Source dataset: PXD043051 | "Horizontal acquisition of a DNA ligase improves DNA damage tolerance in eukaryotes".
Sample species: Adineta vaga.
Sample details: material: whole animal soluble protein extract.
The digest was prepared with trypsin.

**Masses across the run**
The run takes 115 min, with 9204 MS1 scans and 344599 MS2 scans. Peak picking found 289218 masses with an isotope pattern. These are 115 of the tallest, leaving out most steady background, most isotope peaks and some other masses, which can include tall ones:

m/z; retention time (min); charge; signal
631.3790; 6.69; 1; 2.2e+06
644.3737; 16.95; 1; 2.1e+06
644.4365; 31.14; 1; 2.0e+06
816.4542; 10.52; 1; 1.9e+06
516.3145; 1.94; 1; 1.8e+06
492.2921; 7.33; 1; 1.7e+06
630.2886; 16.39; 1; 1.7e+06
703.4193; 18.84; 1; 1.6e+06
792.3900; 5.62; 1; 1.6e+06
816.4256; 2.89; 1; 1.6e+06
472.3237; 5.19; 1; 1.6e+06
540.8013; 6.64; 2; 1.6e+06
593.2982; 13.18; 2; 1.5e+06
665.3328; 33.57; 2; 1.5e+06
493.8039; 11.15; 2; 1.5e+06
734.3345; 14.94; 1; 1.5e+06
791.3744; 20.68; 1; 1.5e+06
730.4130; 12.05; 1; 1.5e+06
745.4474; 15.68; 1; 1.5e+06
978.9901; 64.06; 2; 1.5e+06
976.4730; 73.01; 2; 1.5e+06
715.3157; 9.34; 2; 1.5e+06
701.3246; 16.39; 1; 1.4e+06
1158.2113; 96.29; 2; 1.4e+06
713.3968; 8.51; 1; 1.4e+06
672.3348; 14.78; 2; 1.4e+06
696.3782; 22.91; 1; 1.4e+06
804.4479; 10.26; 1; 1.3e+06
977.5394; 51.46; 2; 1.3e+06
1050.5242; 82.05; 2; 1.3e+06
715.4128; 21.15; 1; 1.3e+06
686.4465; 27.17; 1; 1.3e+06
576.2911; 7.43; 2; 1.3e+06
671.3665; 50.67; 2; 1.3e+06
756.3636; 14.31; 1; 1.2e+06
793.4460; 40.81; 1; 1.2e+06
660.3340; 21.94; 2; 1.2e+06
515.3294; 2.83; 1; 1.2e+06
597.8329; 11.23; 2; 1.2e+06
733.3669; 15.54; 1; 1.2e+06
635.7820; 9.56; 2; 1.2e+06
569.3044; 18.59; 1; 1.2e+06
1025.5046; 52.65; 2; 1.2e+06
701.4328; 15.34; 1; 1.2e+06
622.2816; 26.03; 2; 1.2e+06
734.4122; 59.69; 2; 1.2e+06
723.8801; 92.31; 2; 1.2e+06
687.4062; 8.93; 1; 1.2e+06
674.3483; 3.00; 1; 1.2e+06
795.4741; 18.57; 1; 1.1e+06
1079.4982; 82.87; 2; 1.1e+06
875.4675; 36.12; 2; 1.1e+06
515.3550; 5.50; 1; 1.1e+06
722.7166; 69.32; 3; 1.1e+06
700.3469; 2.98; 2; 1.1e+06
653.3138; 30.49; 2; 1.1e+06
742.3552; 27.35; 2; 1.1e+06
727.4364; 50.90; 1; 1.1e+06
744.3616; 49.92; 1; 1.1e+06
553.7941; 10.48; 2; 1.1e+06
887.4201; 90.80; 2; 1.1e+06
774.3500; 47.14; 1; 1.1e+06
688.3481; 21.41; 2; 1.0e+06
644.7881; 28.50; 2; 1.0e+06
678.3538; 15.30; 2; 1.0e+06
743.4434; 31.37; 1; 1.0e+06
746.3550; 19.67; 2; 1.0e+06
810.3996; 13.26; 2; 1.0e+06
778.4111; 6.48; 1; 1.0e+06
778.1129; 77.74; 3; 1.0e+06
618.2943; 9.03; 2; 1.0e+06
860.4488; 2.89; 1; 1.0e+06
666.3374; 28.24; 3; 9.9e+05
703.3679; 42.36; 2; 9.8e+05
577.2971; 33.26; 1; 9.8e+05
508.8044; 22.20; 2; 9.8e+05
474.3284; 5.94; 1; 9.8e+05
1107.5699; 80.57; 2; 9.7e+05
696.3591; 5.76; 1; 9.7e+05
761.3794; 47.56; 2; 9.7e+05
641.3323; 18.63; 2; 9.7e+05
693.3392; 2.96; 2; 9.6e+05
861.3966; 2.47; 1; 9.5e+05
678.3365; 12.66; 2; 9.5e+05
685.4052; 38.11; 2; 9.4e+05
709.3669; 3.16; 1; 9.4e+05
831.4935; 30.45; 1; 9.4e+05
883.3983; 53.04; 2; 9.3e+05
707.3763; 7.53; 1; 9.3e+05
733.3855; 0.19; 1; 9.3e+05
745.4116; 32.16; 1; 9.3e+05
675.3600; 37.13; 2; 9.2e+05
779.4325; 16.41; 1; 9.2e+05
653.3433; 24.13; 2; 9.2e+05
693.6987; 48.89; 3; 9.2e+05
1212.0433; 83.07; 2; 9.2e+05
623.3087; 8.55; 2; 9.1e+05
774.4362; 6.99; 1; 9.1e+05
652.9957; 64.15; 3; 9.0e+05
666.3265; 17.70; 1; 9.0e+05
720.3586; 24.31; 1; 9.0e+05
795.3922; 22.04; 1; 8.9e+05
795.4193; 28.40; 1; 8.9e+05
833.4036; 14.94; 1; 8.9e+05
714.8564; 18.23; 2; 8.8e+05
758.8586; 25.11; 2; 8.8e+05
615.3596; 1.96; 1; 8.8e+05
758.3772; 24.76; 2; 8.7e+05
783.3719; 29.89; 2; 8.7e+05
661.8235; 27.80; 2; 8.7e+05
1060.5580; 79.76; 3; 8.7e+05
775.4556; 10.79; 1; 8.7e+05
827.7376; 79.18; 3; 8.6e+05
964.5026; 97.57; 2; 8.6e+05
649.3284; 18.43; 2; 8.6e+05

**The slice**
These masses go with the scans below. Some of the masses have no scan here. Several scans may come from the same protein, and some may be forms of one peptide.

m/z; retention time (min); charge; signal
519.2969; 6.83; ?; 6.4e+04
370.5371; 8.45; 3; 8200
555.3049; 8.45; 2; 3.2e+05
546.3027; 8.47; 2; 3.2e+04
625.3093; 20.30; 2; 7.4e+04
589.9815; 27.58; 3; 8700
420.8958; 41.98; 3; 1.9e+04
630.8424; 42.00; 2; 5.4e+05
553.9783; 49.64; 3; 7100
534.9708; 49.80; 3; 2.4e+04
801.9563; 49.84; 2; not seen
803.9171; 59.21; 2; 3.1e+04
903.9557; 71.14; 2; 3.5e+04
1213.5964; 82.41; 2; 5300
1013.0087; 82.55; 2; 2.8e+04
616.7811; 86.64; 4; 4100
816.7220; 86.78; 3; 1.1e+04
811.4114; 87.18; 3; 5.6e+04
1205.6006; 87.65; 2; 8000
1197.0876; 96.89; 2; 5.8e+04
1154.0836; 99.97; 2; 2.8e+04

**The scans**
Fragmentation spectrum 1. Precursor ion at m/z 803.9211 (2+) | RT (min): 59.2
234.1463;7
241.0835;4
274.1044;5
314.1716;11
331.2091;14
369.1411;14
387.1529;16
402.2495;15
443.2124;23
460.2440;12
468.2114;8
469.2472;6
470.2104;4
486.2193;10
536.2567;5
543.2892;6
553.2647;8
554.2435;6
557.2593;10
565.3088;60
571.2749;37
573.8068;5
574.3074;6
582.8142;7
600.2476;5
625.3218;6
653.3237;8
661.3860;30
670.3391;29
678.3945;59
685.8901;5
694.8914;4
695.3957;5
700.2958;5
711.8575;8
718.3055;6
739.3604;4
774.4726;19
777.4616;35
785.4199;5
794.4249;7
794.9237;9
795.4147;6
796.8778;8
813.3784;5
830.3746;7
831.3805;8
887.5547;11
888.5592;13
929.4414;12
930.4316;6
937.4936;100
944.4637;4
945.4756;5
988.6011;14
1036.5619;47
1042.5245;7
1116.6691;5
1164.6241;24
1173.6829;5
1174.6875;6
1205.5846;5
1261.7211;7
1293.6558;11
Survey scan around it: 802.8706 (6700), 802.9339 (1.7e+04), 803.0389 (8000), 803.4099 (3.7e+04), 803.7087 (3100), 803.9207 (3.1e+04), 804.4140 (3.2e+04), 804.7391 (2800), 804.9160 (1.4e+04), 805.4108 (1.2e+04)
Annotation:
331.2091 → y3
402.2495 → y4
565.3088 → y5
678.3945 → y6
777.4616 → y7
937.4936 → y8
469.2472 → y8^2
1036.5619 → y9
1164.6241 → y10
582.8142 → y10^2
1293.6558 → y11
711.8575 → y12^2
314.1716 → b3
443.2124 → b4
571.2749 → b5
670.3391 → b6
830.3746 → b7
929.4414 → b8
1042.5245 → b9
1205.5846 → b10
574.3074 → y10-NH3^2
553.2647 → b5-H2O
554.2435 → b5-NH3
369.1411 → internal EEQ-H2O
387.1529 → internal EEQ
486.2193 → internal EEQV
536.2567 → internal C(cam)VIY
Potential peptides:
1) AIEEQVC(cam)VIYAGVR (confidence 0.99)
Protein: ATP synthase subunit alpha, mitochondrial (BJG266_LOCUS9839, A0A813YTP9, Adineta steineri)

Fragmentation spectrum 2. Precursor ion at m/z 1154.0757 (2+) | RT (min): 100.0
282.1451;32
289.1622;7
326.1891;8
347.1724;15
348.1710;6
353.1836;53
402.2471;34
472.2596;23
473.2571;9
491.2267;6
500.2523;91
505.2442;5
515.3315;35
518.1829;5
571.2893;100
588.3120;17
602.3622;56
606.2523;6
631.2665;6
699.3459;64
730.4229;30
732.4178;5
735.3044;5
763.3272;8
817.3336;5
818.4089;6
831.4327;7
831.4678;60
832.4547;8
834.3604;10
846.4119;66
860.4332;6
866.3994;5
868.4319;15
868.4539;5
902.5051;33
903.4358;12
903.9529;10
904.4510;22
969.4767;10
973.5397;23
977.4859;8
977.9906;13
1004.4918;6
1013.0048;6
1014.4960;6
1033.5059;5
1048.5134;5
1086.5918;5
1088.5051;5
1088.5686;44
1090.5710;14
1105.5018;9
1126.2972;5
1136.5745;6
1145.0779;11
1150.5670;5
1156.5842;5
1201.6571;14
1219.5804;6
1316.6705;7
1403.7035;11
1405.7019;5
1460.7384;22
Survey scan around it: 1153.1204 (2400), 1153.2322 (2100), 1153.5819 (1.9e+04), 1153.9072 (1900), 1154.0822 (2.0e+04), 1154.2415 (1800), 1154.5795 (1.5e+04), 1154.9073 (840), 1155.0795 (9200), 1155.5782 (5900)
Annotation: no assignments
Potential peptides: unassigned

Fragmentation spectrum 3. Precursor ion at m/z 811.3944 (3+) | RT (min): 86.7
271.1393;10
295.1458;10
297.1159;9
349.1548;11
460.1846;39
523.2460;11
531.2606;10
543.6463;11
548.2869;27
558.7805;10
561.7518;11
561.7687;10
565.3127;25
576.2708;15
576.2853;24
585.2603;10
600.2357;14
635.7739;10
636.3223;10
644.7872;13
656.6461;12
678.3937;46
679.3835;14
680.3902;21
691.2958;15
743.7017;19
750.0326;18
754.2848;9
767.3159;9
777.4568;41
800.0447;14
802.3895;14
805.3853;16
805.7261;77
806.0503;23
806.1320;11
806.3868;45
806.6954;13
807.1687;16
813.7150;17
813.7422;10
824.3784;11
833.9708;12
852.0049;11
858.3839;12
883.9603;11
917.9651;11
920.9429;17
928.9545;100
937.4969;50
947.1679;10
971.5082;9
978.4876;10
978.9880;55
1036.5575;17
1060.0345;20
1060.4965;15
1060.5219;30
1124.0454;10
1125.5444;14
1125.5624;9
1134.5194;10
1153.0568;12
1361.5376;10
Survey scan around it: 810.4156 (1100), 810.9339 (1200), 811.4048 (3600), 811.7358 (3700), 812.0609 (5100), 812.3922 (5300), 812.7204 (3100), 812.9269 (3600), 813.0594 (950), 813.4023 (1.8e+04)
Annotation:
565.3127 → y5
678.3937 → y6
777.4568 → y7
937.4969 → y8
1036.5575 → y9
928.9545 → y16^2
978.4876 → y17^2
1060.0345 → y18^2
1124.0454 → y19^2
576.2708 → b5
548.2869 → y5-NH3
806.3868 → y14-NH3^2
297.1159 → b3-NH3
460.1846 → b4-NH3
858.3839 → b8-NH3
805.3853 → precursor-H2O^3
805.7261 → precursor-NH3^3
Potential peptides:
1) QGQYVPMAIEEQVC(cam)VIYAGVR plus a sodium ion in place of a proton (+21.982 Da), site not determined (confidence 0.40)
Protein: ATP synthase subunit alpha, mitochondrial (BJG266_LOCUS9839, A0A813YTP9, Adineta steineri), if the peptide is right

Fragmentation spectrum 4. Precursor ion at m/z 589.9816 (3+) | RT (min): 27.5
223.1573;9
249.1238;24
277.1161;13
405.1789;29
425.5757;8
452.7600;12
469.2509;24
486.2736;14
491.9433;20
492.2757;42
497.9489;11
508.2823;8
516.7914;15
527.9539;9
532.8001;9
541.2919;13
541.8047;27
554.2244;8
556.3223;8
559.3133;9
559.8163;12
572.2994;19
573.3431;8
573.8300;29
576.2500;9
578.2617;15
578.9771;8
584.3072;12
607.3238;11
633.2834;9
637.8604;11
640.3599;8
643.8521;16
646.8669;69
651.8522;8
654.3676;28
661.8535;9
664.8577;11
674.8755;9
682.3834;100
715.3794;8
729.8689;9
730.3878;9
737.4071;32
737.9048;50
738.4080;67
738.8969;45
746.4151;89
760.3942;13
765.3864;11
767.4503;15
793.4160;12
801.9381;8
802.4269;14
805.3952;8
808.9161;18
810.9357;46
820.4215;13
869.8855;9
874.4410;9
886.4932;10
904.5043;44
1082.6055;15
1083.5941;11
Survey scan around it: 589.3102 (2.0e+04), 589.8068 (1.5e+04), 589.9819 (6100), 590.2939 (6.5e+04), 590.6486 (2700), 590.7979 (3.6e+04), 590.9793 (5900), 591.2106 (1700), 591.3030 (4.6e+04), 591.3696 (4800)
Annotation:
469.2509 → y4
654.3676 → y5
767.4503 → y6
904.5043 → y7
452.7600 → y7^2
516.7914 → y8^2
646.8669 → y10^2
682.3834 → y11^2
746.4151 → y12^2
810.9357 → y13^2
277.1161 → b2
405.1789 → b3
508.2823 → y8-NH3^2
737.9048 → y12-NH3^2
801.9381 → y13-H2O^2
802.4269 → y13-NH3^2
249.1238 → a2
584.3072 → precursor-NH3^3
738.4080 → y12-NH3^2 isotope
Potential peptides:
1) FEQAFLQHLK(cam)GQHK (confidence 0.75)
Protein: ATP synthase subunit alpha, mitochondrial (BJG266_LOCUS9839, A0A813YTP9, Adineta steineri), if the peptide is right

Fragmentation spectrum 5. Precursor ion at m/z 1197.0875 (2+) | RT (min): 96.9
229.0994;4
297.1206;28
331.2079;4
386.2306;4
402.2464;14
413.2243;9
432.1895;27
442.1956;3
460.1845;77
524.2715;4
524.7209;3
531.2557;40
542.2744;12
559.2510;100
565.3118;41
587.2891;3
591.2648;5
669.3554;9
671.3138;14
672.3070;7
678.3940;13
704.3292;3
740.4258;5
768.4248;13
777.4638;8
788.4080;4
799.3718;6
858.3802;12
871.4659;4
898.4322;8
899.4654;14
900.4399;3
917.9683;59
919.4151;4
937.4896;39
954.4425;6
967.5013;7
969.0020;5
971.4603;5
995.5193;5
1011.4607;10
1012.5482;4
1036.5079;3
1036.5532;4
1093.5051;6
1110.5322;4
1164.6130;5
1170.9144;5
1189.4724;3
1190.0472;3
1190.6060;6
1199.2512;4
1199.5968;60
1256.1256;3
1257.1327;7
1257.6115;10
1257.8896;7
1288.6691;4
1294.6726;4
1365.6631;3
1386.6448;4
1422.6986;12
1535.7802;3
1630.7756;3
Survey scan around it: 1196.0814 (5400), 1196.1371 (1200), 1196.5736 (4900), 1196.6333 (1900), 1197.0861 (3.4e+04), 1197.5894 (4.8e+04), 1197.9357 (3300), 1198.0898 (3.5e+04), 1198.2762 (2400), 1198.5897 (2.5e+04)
Against scan 1, this peptide measures about 786.33 Da heavier. The peaks in common include that scan's y3, y4, y5, y6, y7, y8, y9 and y10.
Annotation:
331.2079 → y3
402.2464 → y4
565.3118 → y5
678.3940 → y6
777.4638 → y7
937.4896 → y8
1036.5532 → y9
1164.6130 → y10
1422.6986 → y12
1535.7802 → y13
917.9683 → y16^2
967.5013 → y17^2
297.1206 → b3
460.1845 → b4
559.2510 → b5
858.3802 → b8
971.4603 → b9
954.4425 → b9-NH3
432.1895 → a4
531.2557 → a5
229.0994 → internal PM
413.2243 → internal PMAI
Potential peptides:
1) (pyro)-QGQYVPMAIEEQVC(cam)VIYAGVR (confidence 0.99)
Protein: ATP synthase subunit alpha, mitochondrial (BJG266_LOCUS9839, A0A813YTP9, Adineta steineri)

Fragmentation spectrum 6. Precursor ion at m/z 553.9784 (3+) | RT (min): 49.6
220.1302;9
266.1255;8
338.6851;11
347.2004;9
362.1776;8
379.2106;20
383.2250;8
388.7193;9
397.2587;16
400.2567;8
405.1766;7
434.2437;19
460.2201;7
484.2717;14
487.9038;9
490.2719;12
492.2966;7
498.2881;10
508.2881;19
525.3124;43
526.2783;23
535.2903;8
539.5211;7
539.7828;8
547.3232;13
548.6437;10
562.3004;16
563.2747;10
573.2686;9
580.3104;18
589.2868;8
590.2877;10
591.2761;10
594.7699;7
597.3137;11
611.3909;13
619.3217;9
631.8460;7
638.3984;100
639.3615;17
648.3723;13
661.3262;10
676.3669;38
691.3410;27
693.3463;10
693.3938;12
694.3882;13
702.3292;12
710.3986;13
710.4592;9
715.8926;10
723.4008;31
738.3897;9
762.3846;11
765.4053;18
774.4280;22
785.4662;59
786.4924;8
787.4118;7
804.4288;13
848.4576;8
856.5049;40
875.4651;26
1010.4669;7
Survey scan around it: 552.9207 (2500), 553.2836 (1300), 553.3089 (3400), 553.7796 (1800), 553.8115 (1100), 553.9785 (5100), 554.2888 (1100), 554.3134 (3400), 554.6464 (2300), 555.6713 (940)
Annotation:
397.2587 → y3
525.3124 → y4
638.3984 → y5
785.4662 → y6
856.5049 → y7
723.4008 → y11^2
400.2567 → b3
547.3232 → b4
676.3669 → b5
338.6851 → b5^2
804.4288 → b6
875.4651 → b7
508.2881 → y4-NH3
484.2717 → y8-NH3^2
765.4053 → y12-NH3^2
383.2250 → b3-NH3
648.3723 → a5
266.1255 → internal QH
379.2106 → internal LQH
405.1766 → internal FEQ
434.2437 → internal TK(cam)F
492.2966 → internal LQHL
526.2783 → internal FLQH
Potential peptides:
1) ITK(cam)FEQAFLQHLK (confidence 0.75)
Protein: ATP synthase subunit alpha, mitochondrial (BJG266_LOCUS9839, A0A813YTP9, Adineta steineri), if the peptide is right

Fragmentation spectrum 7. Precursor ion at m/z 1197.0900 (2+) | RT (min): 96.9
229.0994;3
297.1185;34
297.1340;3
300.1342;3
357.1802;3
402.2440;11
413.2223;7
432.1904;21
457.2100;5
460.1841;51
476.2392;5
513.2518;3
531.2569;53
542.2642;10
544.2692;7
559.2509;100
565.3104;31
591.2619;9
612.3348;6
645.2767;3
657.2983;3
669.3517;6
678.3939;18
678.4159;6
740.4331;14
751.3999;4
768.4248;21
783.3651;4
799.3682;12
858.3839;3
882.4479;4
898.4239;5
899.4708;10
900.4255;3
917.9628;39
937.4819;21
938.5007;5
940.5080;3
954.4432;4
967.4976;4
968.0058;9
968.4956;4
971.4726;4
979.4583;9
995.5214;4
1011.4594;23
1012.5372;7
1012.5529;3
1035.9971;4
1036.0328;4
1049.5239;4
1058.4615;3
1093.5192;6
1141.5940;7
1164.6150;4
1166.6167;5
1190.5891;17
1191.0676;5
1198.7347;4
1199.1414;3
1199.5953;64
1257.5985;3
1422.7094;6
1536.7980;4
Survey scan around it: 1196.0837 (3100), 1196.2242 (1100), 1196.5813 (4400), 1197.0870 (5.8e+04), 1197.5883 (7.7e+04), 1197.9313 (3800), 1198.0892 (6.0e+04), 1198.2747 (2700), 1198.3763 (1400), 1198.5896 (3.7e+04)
The same precursor as scan 5 and at about the same time. The peaks in common include scan 5's y4, y5, y6, y8, y10, y12, y16^2 and y17^2.
Annotation:
402.2440 → y4
565.3104 → y5
678.3939 → y6
937.4819 → y8
1164.6150 → y10
1422.7094 → y12
917.9628 → y16^2
967.4976 → y17^2
297.1185 → b3
460.1841 → b4
559.2509 → b5
858.3839 → b8
971.4726 → b9
954.4432 → b9-NH3
432.1904 → a4
531.2569 → a5
229.0994 → internal PM
413.2223 → internal PMAI
542.2642 → internal PMAIE
Potential peptides:
1) (pyro)-QGQYVPMAIEEQVC(cam)VIYAGVR (confidence 0.99)
Protein: ATP synthase subunit alpha, mitochondrial (BJG266_LOCUS9839, A0A813YTP9, Adineta steineri)

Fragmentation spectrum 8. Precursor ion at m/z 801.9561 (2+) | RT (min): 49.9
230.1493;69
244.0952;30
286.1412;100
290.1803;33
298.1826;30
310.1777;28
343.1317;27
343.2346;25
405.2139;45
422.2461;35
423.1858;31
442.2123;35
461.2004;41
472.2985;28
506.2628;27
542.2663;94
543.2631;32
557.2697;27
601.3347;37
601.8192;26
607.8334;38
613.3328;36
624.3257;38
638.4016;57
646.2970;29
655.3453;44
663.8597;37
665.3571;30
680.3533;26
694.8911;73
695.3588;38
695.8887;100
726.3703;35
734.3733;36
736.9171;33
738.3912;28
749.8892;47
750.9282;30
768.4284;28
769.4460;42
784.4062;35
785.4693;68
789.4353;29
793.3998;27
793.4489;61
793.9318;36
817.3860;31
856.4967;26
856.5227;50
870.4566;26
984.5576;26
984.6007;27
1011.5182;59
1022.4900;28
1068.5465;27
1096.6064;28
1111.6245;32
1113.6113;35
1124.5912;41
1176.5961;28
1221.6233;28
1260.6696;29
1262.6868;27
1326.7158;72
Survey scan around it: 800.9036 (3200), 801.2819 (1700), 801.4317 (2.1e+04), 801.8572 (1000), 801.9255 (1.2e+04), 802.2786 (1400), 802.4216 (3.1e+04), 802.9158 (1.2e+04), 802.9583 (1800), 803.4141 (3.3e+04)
Annotation:
638.4016 → y5
785.4693 → y6
856.4967 → y7
984.5576 → y8
1113.6113 → y9
1260.6696 → y10
694.8911 → y11^2
343.2346 → b3
768.4284 → y6-NH3
472.2985 → b4-H2O
601.3347 → b5-H2O
793.4489 → precursor-NH3^2
Potential peptides:
1) ITKFEQAFLQHLK (confidence 0.99)
Protein: ATP synthase subunit alpha, mitochondrial (BJG266_LOCUS9839, A0A813YTP9, Adineta steineri)

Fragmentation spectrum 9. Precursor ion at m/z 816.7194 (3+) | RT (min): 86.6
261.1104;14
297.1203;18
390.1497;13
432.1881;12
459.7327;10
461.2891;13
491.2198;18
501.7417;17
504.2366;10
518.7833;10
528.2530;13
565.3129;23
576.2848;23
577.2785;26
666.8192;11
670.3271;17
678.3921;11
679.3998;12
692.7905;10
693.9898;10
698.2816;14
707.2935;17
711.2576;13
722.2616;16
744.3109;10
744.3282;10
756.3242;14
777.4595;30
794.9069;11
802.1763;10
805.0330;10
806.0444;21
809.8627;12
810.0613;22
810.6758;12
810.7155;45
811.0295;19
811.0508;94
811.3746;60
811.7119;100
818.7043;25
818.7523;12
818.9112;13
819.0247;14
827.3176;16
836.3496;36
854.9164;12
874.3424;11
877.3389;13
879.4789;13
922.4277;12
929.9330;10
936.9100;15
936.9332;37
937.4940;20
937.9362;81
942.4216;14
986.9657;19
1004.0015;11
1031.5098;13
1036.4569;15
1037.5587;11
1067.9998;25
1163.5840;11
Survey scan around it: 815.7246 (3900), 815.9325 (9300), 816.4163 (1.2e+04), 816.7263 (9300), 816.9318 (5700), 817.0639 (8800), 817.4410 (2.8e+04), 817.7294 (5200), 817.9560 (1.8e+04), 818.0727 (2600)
Annotation:
565.3129 → y5
678.3921 → y6
777.4595 → y7
937.4940 → y8
518.7833 → y9^2
936.9332 → y16^2
1067.9998 → y18^2
297.1203 → b3-NH3
810.7155 → precursor-H2O^3
811.0508 → precursor-H2O^3 isotope
Potential peptides:
1) QGQYVPMAIEEQVC(cam)VIYAGVR + a calcium ion in place of two protons (+37.947 Da) (site open) (confidence 0.40)
Protein: ATP synthase subunit alpha, mitochondrial (BJG266_LOCUS9839, A0A813YTP9, Adineta steineri), if the peptide is right

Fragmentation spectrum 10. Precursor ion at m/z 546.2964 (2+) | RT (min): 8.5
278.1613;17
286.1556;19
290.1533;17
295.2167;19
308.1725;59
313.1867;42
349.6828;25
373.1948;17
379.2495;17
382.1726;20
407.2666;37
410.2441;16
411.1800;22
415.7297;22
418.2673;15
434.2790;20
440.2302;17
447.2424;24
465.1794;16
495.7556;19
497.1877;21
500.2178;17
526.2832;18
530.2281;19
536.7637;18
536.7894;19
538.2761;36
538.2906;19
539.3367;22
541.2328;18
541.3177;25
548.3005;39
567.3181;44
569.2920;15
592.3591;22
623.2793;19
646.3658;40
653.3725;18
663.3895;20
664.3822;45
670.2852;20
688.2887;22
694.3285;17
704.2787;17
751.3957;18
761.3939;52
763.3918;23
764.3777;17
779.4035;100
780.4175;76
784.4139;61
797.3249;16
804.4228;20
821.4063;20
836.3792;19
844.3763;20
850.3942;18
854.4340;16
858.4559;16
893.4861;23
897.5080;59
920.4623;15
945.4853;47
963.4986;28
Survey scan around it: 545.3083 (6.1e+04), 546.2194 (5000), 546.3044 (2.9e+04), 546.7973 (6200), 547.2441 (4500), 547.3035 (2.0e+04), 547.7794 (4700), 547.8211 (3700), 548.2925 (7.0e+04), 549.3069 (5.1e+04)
Annotation:
313.1867 → y3
784.4139 → y7
897.5080 → y8
308.1725 → b3
664.3822 → b6
779.4035 → b7
945.4853 → b9
411.1800 → y4-NH3
646.3658 → b6-H2O
761.3939 → b7-H2O
858.4559 → b8-H2O
Potential peptides:
1) GHLDKLDPS(-h2o)K (confidence 0.35)
Protein: ATP synthase subunit alpha, mitochondrial (BJG266_LOCUS9839, A0A813YTP9, Adineta steineri), if the peptide is right

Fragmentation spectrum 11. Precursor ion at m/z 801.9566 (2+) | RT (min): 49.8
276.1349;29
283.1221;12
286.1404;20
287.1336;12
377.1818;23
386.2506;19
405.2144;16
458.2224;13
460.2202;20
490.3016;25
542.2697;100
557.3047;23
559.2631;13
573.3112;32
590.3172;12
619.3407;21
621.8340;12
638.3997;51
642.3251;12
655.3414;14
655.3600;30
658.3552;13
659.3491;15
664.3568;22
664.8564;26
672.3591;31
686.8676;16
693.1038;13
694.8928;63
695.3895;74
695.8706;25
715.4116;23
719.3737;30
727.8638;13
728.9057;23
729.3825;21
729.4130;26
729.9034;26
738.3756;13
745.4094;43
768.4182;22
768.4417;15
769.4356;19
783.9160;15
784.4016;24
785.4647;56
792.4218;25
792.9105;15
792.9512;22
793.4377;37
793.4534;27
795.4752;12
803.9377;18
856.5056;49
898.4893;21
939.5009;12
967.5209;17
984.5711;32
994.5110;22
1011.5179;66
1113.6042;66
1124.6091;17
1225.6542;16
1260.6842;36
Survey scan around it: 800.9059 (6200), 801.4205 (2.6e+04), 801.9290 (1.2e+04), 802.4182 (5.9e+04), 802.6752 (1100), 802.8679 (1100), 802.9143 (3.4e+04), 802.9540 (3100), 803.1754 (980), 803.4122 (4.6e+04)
Same precursor as scan 8 and at about the same time. The peaks in common include that scan's y5, y6, y7, y8, y9, y10 and y11^2.
Annotation:
638.3997 → y5
785.4647 → y6
856.5056 → y7
984.5711 → y8
1113.6042 → y9
557.3047 → y9^2
1260.6842 → y10
694.8928 → y11^2
745.4094 → y12^2
490.3016 → b4
619.3407 → b5
672.3591 → b11^2
728.9057 → b12^2
768.4417 → y6-NH3
967.5209 → y8-NH3
621.8340 → y10-H2O^2
729.3825 → b6-H2O
792.9512 → precursor-H2O^2
793.4377 → precursor-NH3^2
405.2144 → internal KFE
695.3895 → y11^2 isotope
729.4130 → b12^2 isotope
793.4534 → precursor-H2O^2 isotope
Potential peptides:
1) ITKFEQAFLQHLK (confidence 0.99)
Protein: ATP synthase subunit alpha, mitochondrial (BJG266_LOCUS9839, A0A813YTP9, Adineta steineri)

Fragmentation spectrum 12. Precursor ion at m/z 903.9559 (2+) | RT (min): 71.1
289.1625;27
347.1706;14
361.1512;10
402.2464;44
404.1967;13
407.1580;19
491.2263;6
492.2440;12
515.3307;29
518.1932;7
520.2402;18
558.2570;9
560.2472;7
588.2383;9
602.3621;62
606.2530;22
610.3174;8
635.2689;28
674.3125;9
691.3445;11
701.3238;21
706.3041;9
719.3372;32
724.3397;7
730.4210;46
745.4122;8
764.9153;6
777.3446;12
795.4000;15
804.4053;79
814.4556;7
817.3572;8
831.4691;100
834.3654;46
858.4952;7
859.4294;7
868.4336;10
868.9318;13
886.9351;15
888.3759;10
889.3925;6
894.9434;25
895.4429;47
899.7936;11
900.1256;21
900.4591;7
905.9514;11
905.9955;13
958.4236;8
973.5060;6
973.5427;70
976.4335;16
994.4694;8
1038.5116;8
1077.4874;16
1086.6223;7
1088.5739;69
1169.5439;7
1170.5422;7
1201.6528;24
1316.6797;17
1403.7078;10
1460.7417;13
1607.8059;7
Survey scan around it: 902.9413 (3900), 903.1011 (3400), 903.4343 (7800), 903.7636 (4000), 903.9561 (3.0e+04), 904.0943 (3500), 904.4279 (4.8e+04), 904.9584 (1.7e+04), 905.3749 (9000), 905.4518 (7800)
Annotation:
289.1625 → y2
402.2464 → y3
515.3307 → y4
602.3621 → y5
730.4210 → y6
831.4691 → y7
973.5427 → y9
1088.5739 → y10
1201.6528 → y11
1316.6797 → y12
1403.7078 → y13
1460.7417 → y14
1607.8059 → y15
804.4053 → y15^2
868.4336 → y16^2
347.1706 → b3
404.1967 → b4
491.2263 → b5
606.2530 → b6
719.3372 → b7
834.3654 → b8
976.4335 → b10
1077.4874 → b11
795.4000 → y15-H2O^2
859.4294 → y16-H2O^2
588.2383 → b6-H2O
701.3238 → b7-H2O
888.3759 → b9-NH3
958.4236 → b10-H2O
691.3445 → a7
894.9434 → precursor-H2O^2
895.4429 → precursor-NH3^2
407.1580 → internal FGSD
868.9318 → y16^2 isotope
Potential peptides:
1) AQFGSDLDAATQSLLNR (confidence 0.99)
Protein: ATP synthase subunit alpha, mitochondrial (BJG266_LOCUS9839, A0A813YTP9, Adineta steineri)

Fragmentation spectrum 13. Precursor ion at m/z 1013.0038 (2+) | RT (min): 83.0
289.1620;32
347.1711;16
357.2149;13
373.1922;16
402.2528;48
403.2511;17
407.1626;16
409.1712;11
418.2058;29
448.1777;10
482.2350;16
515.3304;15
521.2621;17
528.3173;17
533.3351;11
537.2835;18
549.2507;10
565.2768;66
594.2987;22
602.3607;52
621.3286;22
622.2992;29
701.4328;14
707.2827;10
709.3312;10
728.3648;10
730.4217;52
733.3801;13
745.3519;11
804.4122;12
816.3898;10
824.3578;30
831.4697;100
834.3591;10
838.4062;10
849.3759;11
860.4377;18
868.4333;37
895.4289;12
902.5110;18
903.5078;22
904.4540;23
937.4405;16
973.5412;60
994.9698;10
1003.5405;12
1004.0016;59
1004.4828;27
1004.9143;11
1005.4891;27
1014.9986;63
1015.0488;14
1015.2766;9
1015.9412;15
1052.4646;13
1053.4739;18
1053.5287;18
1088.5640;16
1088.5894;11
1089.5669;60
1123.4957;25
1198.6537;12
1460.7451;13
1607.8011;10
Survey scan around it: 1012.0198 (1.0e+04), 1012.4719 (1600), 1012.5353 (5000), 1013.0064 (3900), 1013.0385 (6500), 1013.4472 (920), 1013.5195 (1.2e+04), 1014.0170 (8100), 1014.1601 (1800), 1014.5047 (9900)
Against scan 12, the neutral mass is about 218.10 Da heavier. Shared peaks include that scan's y6, y7, y9, y10, y14, y15, y15^2 and y16^2. Shifted by that mass: that scan's b3 to 565.2768 (b5 here), b4 to 622.2992 (b6 here), b5 to 709.3312 (b7 here), b6 to 824.3578 (b8 here), b7 to 937.4405 (b9 here).
Annotation:
289.1620 → y2
515.3304 → y4
602.3607 → y5
730.4217 → y6
831.4697 → y7
902.5110 → y8
973.5412 → y9
1088.5640 → y10
1460.7451 → y14
1607.8011 → y15
804.4122 → y15^2
868.4333 → y16^2
418.2058 → b4
565.2768 → b5
622.2992 → b6
709.3312 → b7
824.3578 → b8
937.4405 → b9
1052.4646 → b10
1123.4957 → b11
537.2835 → a5
1004.0016 → precursor-H2O^2
1004.4828 → precursor-NH3^2
347.1711 → internal FAQ
Potential peptides:
1) AFAQFGSDLDAATQSLLNR (confidence 0.99)
Protein: ATP synthase subunit alpha, mitochondrial (BJG266_LOCUS9839, A0A813YTP9, Adineta steineri)

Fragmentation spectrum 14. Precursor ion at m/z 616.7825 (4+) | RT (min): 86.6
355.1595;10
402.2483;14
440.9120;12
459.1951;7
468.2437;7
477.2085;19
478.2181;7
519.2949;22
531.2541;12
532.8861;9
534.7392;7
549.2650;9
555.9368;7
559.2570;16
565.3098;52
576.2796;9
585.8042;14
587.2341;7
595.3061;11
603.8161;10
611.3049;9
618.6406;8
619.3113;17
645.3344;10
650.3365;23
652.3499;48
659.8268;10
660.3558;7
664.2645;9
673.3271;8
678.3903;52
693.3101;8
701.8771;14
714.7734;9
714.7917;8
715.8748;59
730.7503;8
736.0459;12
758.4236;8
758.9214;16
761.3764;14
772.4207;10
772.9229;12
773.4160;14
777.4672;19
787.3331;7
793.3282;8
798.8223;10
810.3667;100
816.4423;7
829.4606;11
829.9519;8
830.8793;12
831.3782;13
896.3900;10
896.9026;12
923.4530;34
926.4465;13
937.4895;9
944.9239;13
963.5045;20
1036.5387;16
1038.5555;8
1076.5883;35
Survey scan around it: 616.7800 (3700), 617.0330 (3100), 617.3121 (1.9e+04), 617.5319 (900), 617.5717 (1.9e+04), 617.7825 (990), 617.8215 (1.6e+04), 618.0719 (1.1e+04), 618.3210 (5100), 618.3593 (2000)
Annotation:
402.2483 → y4
565.3098 → y5
678.3903 → y6
777.4672 → y7
937.4895 → y8
896.3900 → y15^2
944.9239 → y16^2
477.2085 → b4
576.2796 → b5
673.3271 → b6
459.1951 → b4-H2O
559.2570 → b5-NH3
645.3344 → a6
Potential peptides:
1) QGQYVPM(ox)AIEEQVC(cam)VIYAGVR with a calcium ion in place of two protons (+37.947 Da) (unlocalised) (confidence 0.35)
Protein: ATP synthase subunit alpha, mitochondrial (BJG266_LOCUS9839, A0A813YTP9, Adineta steineri), if the peptide is right

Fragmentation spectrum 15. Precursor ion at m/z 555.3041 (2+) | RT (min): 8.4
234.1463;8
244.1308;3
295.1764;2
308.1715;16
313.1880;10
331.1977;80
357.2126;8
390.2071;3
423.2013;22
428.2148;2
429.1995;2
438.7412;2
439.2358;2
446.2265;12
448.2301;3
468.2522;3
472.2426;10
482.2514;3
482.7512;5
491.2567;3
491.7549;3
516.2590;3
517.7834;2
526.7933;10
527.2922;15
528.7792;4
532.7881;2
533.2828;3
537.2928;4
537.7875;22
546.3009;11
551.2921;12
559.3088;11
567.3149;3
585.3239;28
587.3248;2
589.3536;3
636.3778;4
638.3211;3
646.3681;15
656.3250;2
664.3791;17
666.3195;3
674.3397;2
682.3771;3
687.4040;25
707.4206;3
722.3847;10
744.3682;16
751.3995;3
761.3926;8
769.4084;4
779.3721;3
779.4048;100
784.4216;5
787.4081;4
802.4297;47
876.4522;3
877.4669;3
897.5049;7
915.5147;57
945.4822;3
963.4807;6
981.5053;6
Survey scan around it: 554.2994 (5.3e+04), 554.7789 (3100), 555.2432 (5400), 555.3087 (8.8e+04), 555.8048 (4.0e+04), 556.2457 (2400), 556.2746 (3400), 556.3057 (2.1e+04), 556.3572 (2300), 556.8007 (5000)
Annotation:
234.1463 → y2
331.1977 → y3
446.2265 → y4
559.3088 → y5
687.4040 → y6
802.4297 → y7
915.5147 → y8
526.7933 → y9^2
308.1715 → b3
423.2013 → b4
551.2921 → b5
664.3791 → b6
779.4048 → b7
390.2071 → b7^2
876.4522 → b8
963.4807 → b9
482.2514 → b9^2
313.1880 → y3-H2O
428.2148 → y4-H2O
429.1995 → y4-NH3
784.4216 → y7-H2O
897.5049 → y8-H2O
517.7834 → y9-H2O^2
533.2828 → b5-H2O
646.3681 → b6-H2O
761.3926 → b7-H2O
945.4822 → b9-H2O
546.3009 → precursor-H2O^2
244.1308 → internal DK
357.2126 → internal LDK
472.2426 → internal DKLD
Potential peptides:
1) GHLDKLDPSK (confidence 0.99)
Protein: ATP synthase subunit alpha, mitochondrial (BJG266_LOCUS9839, A0A813YTP9, Adineta steineri)

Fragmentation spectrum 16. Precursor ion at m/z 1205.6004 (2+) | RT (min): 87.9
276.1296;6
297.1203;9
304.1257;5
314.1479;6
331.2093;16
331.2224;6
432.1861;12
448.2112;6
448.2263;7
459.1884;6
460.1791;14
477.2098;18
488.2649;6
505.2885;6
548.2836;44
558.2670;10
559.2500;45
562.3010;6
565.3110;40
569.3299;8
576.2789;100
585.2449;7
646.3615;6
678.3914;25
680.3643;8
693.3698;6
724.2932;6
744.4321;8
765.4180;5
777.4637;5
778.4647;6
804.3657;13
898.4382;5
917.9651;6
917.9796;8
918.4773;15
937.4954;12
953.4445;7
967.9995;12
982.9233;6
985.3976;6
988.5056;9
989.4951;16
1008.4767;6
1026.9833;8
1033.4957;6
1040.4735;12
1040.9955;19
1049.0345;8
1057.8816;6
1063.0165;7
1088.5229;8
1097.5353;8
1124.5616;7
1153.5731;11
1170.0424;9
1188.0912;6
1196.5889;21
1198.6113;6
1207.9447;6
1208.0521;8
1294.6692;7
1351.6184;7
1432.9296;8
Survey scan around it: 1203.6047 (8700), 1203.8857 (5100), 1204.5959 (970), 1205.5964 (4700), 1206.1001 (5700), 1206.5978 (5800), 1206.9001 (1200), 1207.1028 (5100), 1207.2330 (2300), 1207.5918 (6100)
Compared with scan 7, the neutral mass is about 17.02 Da heavier. Shared peaks include scan 7's y5, y6, y8 and y16^2. Moved by the same mass: scan 7's b3 to 314.1479, b4 to 477.2098, b5 to 576.2789.
Annotation:
331.2093 → y3
565.3110 → y5
678.3914 → y6
777.4637 → y7
937.4954 → y8
917.9651 → y16^2
1049.0345 → y18^2
314.1479 → b3
477.2098 → b4
576.2789 → b5
804.3657 → b7
548.2836 → y5-NH3
297.1203 → b3-NH3
460.1791 → b4-NH3
558.2670 → b5-H2O
559.2500 → b5-NH3
1196.5889 → precursor-H2O^2
Potential peptides:
1) QGQYVPMAIEEQVC(cam)VIYAGVR (confidence 0.99)
Protein: ATP synthase subunit alpha, mitochondrial (BJG266_LOCUS9839, A0A813YTP9, Adineta steineri)

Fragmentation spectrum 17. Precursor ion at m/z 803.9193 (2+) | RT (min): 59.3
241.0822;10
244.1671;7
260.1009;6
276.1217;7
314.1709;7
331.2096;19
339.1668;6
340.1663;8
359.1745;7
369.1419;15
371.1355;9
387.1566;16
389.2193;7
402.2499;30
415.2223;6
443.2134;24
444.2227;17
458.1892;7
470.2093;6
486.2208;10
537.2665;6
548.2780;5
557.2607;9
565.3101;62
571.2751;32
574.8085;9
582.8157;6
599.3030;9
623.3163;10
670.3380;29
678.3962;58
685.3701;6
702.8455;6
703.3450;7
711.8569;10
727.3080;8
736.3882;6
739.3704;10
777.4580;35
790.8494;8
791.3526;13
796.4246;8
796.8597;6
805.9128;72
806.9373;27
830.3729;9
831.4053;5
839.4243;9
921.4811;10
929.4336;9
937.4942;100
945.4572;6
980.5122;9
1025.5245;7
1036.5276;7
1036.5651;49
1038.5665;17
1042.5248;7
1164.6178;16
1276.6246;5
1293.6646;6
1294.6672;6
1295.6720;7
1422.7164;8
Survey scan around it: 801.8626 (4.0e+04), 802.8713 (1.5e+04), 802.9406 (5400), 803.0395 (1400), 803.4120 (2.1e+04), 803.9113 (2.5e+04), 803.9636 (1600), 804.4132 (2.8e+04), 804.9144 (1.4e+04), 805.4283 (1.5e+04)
The same precursor as scan 1 and at about the same time. The peaks in common include scan 1's y6, y7, y8, y9, y10, y10^2, y11 and y12^2.
Annotation:
331.2096 → y3
402.2499 → y4
565.3101 → y5
678.3962 → y6
777.4580 → y7
937.4942 → y8
1036.5651 → y9
1164.6178 → y10
582.8157 → y10^2
1293.6646 → y11
1422.7164 → y12
711.8569 → y12^2
314.1709 → b3
443.2134 → b4
571.2751 → b5
670.3380 → b6
830.3729 → b7
929.4336 → b8
1042.5248 → b9
1276.6246 → b11
548.2780 → y5-NH3
702.8455 → y12-H2O^2
703.3450 → y12-NH3^2
415.2223 → a4
359.1745 → internal VC(cam)V
486.2208 → internal EEQV
1294.6672 → y11 isotope
1295.6720 → y11 2nd isotope
Potential peptides:
1) AIEEQVC(cam)VIYAGVR (confidence 0.99)
Protein: ATP synthase subunit alpha, mitochondrial (BJG266_LOCUS9839, A0A813YTP9, Adineta steineri)

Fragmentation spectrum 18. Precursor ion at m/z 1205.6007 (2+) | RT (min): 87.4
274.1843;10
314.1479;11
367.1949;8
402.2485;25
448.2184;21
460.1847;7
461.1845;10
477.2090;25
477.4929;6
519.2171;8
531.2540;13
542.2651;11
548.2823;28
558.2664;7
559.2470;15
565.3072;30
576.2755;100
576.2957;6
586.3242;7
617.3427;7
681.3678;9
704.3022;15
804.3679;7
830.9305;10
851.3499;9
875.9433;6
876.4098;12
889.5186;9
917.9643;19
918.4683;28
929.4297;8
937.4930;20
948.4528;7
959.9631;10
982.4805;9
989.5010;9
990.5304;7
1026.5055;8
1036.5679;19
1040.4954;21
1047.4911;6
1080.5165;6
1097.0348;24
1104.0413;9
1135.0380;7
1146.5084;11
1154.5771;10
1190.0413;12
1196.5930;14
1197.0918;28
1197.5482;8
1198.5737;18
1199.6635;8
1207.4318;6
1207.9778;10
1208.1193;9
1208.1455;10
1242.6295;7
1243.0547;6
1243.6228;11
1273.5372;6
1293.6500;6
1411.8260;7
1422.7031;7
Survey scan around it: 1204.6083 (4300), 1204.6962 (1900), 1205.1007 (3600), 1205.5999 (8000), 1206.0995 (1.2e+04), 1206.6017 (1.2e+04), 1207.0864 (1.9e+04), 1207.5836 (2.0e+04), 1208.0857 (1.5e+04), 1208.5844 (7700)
Same precursor as scan 16 and at about the same time. Shared peaks include that scan's b3, b4, b5, b7, y5, y8 and y16^2.
Annotation:
274.1843 → y2
402.2485 → y4
565.3072 → y5
937.4930 → y8
1036.5679 → y9
1293.6500 → y11
1422.7031 → y12
917.9643 → y16^2
314.1479 → b3
477.2090 → b4
576.2755 → b5
804.3679 → b7
548.2823 → y5-NH3
1040.4954 → y18-NH3^2
1104.0413 → y19-H2O^2
460.1847 → b4-NH3
558.2664 → b5-H2O
559.2470 → b5-NH3
1196.5930 → precursor-H2O^2
1197.0918 → precursor-NH3^2
448.2184 → internal GQYV
542.2651 → internal PMAIE
918.4683 → y16^2 isotope
Potential peptides:
1) QGQYVPMAIEEQVC(cam)VIYAGVR (confidence 0.99)
Protein: ATP synthase subunit alpha, mitochondrial (BJG266_LOCUS9839, A0A813YTP9, Adineta steineri)

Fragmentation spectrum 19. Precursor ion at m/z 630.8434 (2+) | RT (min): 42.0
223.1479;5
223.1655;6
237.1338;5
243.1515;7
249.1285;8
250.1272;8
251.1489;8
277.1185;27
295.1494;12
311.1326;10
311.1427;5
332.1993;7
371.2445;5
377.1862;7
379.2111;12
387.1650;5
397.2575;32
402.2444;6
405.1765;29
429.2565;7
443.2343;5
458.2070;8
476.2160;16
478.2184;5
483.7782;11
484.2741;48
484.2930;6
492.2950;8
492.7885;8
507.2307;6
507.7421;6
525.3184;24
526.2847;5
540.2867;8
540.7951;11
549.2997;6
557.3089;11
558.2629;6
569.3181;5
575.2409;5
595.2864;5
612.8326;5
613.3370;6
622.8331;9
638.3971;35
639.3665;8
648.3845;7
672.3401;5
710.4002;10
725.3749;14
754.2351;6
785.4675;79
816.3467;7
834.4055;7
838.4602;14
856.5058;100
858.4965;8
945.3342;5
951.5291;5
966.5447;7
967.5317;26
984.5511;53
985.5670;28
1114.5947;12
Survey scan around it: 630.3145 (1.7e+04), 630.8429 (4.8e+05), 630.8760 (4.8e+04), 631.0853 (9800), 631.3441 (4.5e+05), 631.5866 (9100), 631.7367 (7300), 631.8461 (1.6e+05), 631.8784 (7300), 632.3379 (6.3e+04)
Against scan 8, this peptide measures about 342.23 Da lighter. Shared peaks include that scan's y5, y6, y7 and y8.
Annotation:
397.2575 → y3
525.3184 → y4
638.3971 → y5
785.4675 → y6
856.5058 → y7
984.5511 → y8
492.7885 → y8^2
557.3089 → y9^2
277.1185 → b2
405.1765 → b3
476.2160 → b4
967.5317 → y8-NH3
484.2741 → y8-NH3^2
387.1650 → b3-H2O
458.2070 → b4-H2O
377.1862 → a3
251.1489 → internal HL
332.1993 → internal AFL
379.2111 → internal LQH
492.2950 → internal LQHL
Potential peptides:
1) FEQAFLQHLK (confidence 0.99)
Protein: ATP synthase subunit alpha, mitochondrial (BJG266_LOCUS9839, A0A813YTP9, Adineta steineri)

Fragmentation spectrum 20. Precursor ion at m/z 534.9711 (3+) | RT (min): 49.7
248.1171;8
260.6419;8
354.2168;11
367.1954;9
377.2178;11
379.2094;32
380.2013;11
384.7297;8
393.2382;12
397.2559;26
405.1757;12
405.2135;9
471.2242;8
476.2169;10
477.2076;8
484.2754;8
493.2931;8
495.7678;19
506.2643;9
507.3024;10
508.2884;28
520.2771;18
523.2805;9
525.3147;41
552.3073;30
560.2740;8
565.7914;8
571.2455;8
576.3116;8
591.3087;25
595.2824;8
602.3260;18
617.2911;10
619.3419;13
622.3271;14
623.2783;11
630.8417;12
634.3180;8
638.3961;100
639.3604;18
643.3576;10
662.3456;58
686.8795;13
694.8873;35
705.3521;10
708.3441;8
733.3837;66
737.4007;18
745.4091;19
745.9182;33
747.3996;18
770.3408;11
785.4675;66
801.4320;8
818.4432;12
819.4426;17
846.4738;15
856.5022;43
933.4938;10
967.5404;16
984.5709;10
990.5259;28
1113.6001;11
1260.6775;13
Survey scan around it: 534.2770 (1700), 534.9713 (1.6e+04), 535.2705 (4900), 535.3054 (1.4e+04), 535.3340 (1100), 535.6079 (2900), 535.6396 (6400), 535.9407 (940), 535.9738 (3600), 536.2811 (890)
Same neutral mass as scan 8, at another charge and at about the same time. The peaks in common include scan 8's y5, y6, y7, y8, y9, y10 and y11^2.
Annotation:
397.2559 → y3
525.3147 → y4
638.3961 → y5
785.4675 → y6
393.2382 → y6^2
856.5022 → y7
984.5709 → y8
1113.6001 → y9
1260.6775 → y10
630.8417 → y10^2
694.8873 → y11^2
745.4091 → y12^2
619.3419 → b5
747.3996 → b6
818.4432 → b7
507.3024 → y4-H2O
508.2884 → y4-NH3
384.7297 → y6-NH3^2
967.5404 → y8-NH3
484.2754 → y8-NH3^2
622.3271 → y10-NH3^2
602.3260 → b5-NH3
377.2178 → internal TKF
379.2094 → internal LQH
405.1757 → internal FEQ
405.2135 → internal KFE
476.2169 → internal FEQA
506.2643 → internal TKFE
Potential peptides:
1) ITKFEQAFLQHLK (confidence 0.99)
Protein: ATP synthase subunit alpha, mitochondrial (BJG266_LOCUS9839, A0A813YTP9, Adineta steineri)

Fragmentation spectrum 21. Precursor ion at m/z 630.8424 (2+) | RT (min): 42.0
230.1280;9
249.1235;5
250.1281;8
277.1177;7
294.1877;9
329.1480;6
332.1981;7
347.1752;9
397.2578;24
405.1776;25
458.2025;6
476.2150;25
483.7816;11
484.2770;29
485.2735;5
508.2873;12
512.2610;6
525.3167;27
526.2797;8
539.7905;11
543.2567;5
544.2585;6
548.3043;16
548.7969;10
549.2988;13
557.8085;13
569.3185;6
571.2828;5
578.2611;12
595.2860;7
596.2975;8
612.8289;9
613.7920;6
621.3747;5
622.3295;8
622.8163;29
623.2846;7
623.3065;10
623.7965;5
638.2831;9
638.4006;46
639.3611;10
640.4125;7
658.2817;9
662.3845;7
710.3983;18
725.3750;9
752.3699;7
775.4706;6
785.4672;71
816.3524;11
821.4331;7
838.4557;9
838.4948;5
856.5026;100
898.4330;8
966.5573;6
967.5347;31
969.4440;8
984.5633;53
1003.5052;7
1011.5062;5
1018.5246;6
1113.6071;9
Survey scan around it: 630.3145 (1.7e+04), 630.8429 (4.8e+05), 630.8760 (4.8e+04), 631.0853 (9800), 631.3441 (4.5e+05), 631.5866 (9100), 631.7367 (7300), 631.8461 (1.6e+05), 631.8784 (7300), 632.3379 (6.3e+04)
Same precursor as scan 19 and at about the same time. Recurring here: scan 19's b3, b4, y3, y4, y5, y6, y7 and y8.
Annotation:
397.2578 → y3
525.3167 → y4
638.4006 → y5
785.4672 → y6
856.5026 → y7
984.5633 → y8
1113.6071 → y9
277.1177 → b2
405.1776 → b3
476.2150 → b4
623.2846 → b5
508.2873 → y4-NH3
621.3747 → y5-NH3
967.5347 → y8-NH3
484.2770 → y8-NH3^2
548.3043 → y9-H2O^2
548.7969 → y9-NH3^2
458.2025 → b4-H2O
249.1235 → a2
595.2860 → a5
622.3295 → precursor-NH3^2
329.1480 → internal EQA
332.1981 → internal AFL
526.2797 → internal FLQH
549.2988 → y9-NH3^2 isotope
Potential peptides:
1) FEQAFLQHLK (confidence 0.99)
Protein: ATP synthase subunit alpha, mitochondrial (BJG266_LOCUS9839, A0A813YTP9, Adineta steineri)
Probably mixed in: HQVFIGGDDFK [z=2] - b4 512.2610, y6 638.2831, y8 898.4330, b9 969.4440

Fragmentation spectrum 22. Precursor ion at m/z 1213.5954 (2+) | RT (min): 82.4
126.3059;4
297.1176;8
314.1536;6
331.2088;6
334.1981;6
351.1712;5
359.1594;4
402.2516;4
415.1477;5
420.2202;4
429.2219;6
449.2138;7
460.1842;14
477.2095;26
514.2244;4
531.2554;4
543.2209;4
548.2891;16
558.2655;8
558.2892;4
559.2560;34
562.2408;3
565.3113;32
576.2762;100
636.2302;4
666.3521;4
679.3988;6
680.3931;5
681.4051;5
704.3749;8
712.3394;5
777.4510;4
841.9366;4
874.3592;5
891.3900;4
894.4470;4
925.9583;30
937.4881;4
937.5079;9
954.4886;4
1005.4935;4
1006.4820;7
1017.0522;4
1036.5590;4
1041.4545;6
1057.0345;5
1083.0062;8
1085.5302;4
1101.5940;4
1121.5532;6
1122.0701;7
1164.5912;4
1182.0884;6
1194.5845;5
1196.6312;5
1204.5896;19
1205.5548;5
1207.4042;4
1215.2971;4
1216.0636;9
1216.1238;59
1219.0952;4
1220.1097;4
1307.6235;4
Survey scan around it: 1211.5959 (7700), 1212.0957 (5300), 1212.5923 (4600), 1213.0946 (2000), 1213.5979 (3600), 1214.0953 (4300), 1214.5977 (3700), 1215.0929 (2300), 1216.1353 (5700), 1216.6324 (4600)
Relative to scan 18, the neutral mass is about 15.99 Da heavier. Shared peaks include scan 18's b4, b5, y4, y5, y8 and y9. Shifted by that mass, divided by the ion's charge: that scan's y16^2 to 925.9583.
Annotation:
331.2088 → y3
402.2516 → y4
565.3113 → y5
777.4510 → y7
937.4881 → y8
1036.5590 → y9
925.9583 → y16^2
1057.0345 → y18^2
477.2095 → b4
576.2762 → b5
891.3900 → b8
548.2891 → y5-NH3
297.1176 → b3-NH3
460.1842 → b4-NH3
558.2655 → b5-H2O
559.2560 → b5-NH3
874.3592 → b8-NH3
449.2138 → a4
1204.5896 → precursor-H2O^2
Potential peptides:
1) QGQYVPM(ox)AIEEQVC(cam)VIYAGVR (confidence 0.99)
Protein: ATP synthase subunit alpha, mitochondrial (BJG266_LOCUS9839, A0A813YTP9, Adineta steineri)

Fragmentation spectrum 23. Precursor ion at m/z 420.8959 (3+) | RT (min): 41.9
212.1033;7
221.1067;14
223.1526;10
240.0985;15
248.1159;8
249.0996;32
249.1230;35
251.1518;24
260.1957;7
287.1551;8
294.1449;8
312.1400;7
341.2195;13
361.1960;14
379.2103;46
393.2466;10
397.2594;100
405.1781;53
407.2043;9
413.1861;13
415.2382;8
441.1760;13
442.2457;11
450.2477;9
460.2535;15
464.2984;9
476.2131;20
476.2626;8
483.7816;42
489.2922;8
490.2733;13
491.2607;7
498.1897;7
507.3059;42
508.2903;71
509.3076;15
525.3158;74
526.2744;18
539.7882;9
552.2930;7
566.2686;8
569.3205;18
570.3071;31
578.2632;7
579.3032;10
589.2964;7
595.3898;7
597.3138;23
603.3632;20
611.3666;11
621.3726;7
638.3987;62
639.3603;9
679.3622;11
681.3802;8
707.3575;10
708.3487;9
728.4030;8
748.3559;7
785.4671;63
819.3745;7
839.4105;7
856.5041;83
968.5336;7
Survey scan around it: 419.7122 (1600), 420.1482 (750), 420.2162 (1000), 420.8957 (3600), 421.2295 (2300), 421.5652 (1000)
Same neutral mass as scan 21, at another charge and at about the same time. The peaks in common include scan 21's b3, b4, y3, y4, y5, y6 and y7.
Annotation:
260.1957 → y2
397.2594 → y3
525.3158 → y4
638.3987 → y5
785.4671 → y6
856.5041 → y7
405.1781 → b3
476.2131 → b4
507.3059 → y4-H2O
508.2903 → y4-NH3
621.3726 → y5-NH3
249.1230 → a2
251.1518 → internal HL
379.2103 → internal LQH
460.2535 → internal QAFL
526.2744 → internal FLQH
Potential peptides:
1) FEQAFLQHLK (confidence 0.99)
Protein: ATP synthase subunit alpha, mitochondrial (BJG266_LOCUS9839, A0A813YTP9, Adineta steineri)

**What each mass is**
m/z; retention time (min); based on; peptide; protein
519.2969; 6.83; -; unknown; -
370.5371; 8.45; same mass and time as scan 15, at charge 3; GHLDKLDPSK; ATP synthase subunit alpha, mitochondrial (A0A813YTP9)
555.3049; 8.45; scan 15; GHLDKLDPSK; ATP synthase subunit alpha, mitochondrial (A0A813YTP9)
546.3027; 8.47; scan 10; GHLDKLDPS(-h2o)K (only a guess); ATP synthase subunit alpha, mitochondrial (A0A813YTP9), if the peptide is right
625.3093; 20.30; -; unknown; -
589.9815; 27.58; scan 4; FEQAFLQHLK(cam)GQHK (uncertain); ATP synthase subunit alpha, mitochondrial (A0A813YTP9), if the peptide is right
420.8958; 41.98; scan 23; FEQAFLQHLK; ATP synthase subunit alpha, mitochondrial (A0A813YTP9)
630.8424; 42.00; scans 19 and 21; FEQAFLQHLK; ATP synthase subunit alpha, mitochondrial (A0A813YTP9)
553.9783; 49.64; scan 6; ITK(cam)FEQAFLQHLK (uncertain); ATP synthase subunit alpha, mitochondrial (A0A813YTP9), if the peptide is right
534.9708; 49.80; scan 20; ITKFEQAFLQHLK; ATP synthase subunit alpha, mitochondrial (A0A813YTP9)
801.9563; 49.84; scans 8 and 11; ITKFEQAFLQHLK; ATP synthase subunit alpha, mitochondrial (A0A813YTP9)
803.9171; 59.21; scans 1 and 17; AIEEQVC(cam)VIYAGVR; ATP synthase subunit alpha, mitochondrial (A0A813YTP9)
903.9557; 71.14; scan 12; AQFGSDLDAATQSLLNR; ATP synthase subunit alpha, mitochondrial (A0A813YTP9)
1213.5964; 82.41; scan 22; QGQYVPM(ox)AIEEQVC(cam)VIYAGVR; ATP synthase subunit alpha, mitochondrial (A0A813YTP9)
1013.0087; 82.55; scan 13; AFAQFGSDLDAATQSLLNR; ATP synthase subunit alpha, mitochondrial (A0A813YTP9)
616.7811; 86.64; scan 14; QGQYVPM(ox)AIEEQVC(cam)VIYAGVR with a calcium ion in place of two protons (+37.947 Da) (unlocalised) (only a guess); ATP synthase subunit alpha, mitochondrial (A0A813YTP9), if the peptide is right
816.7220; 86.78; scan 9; QGQYVPMAIEEQVC(cam)VIYAGVR plus a calcium ion in place of two protons (+37.947 Da), site not determined (only a guess); ATP synthase subunit alpha, mitochondrial (A0A813YTP9), if the peptide is right
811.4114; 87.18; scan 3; QGQYVPMAIEEQVC(cam)VIYAGVR, carrying a sodium ion in place of a proton (+21.982 Da) at an undetermined site (only a guess); ATP synthase subunit alpha, mitochondrial (A0A813YTP9), if the peptide is right
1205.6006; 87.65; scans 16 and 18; QGQYVPMAIEEQVC(cam)VIYAGVR; ATP synthase subunit alpha, mitochondrial (A0A813YTP9)
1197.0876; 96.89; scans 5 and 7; (pyro)-QGQYVPMAIEEQVC(cam)VIYAGVR; ATP synthase subunit alpha, mitochondrial (A0A813YTP9)
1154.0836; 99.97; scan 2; unknown; -

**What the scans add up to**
- Scans 1, 5, 7, 8, 11, 12, 13, 15, 16, 17, 18, 19, 20, 21, 22 and 23: 7 peptides of ATP synthase subunit alpha, mitochondrial (BJG266_LOCUS9839, A0A813YTP9, Adineta steineri). These scans cover residues 984-1002 and 1012-1055 of its 1092 residues. Scans 3, 4, 6, 9, 10 and 14 may belong here too.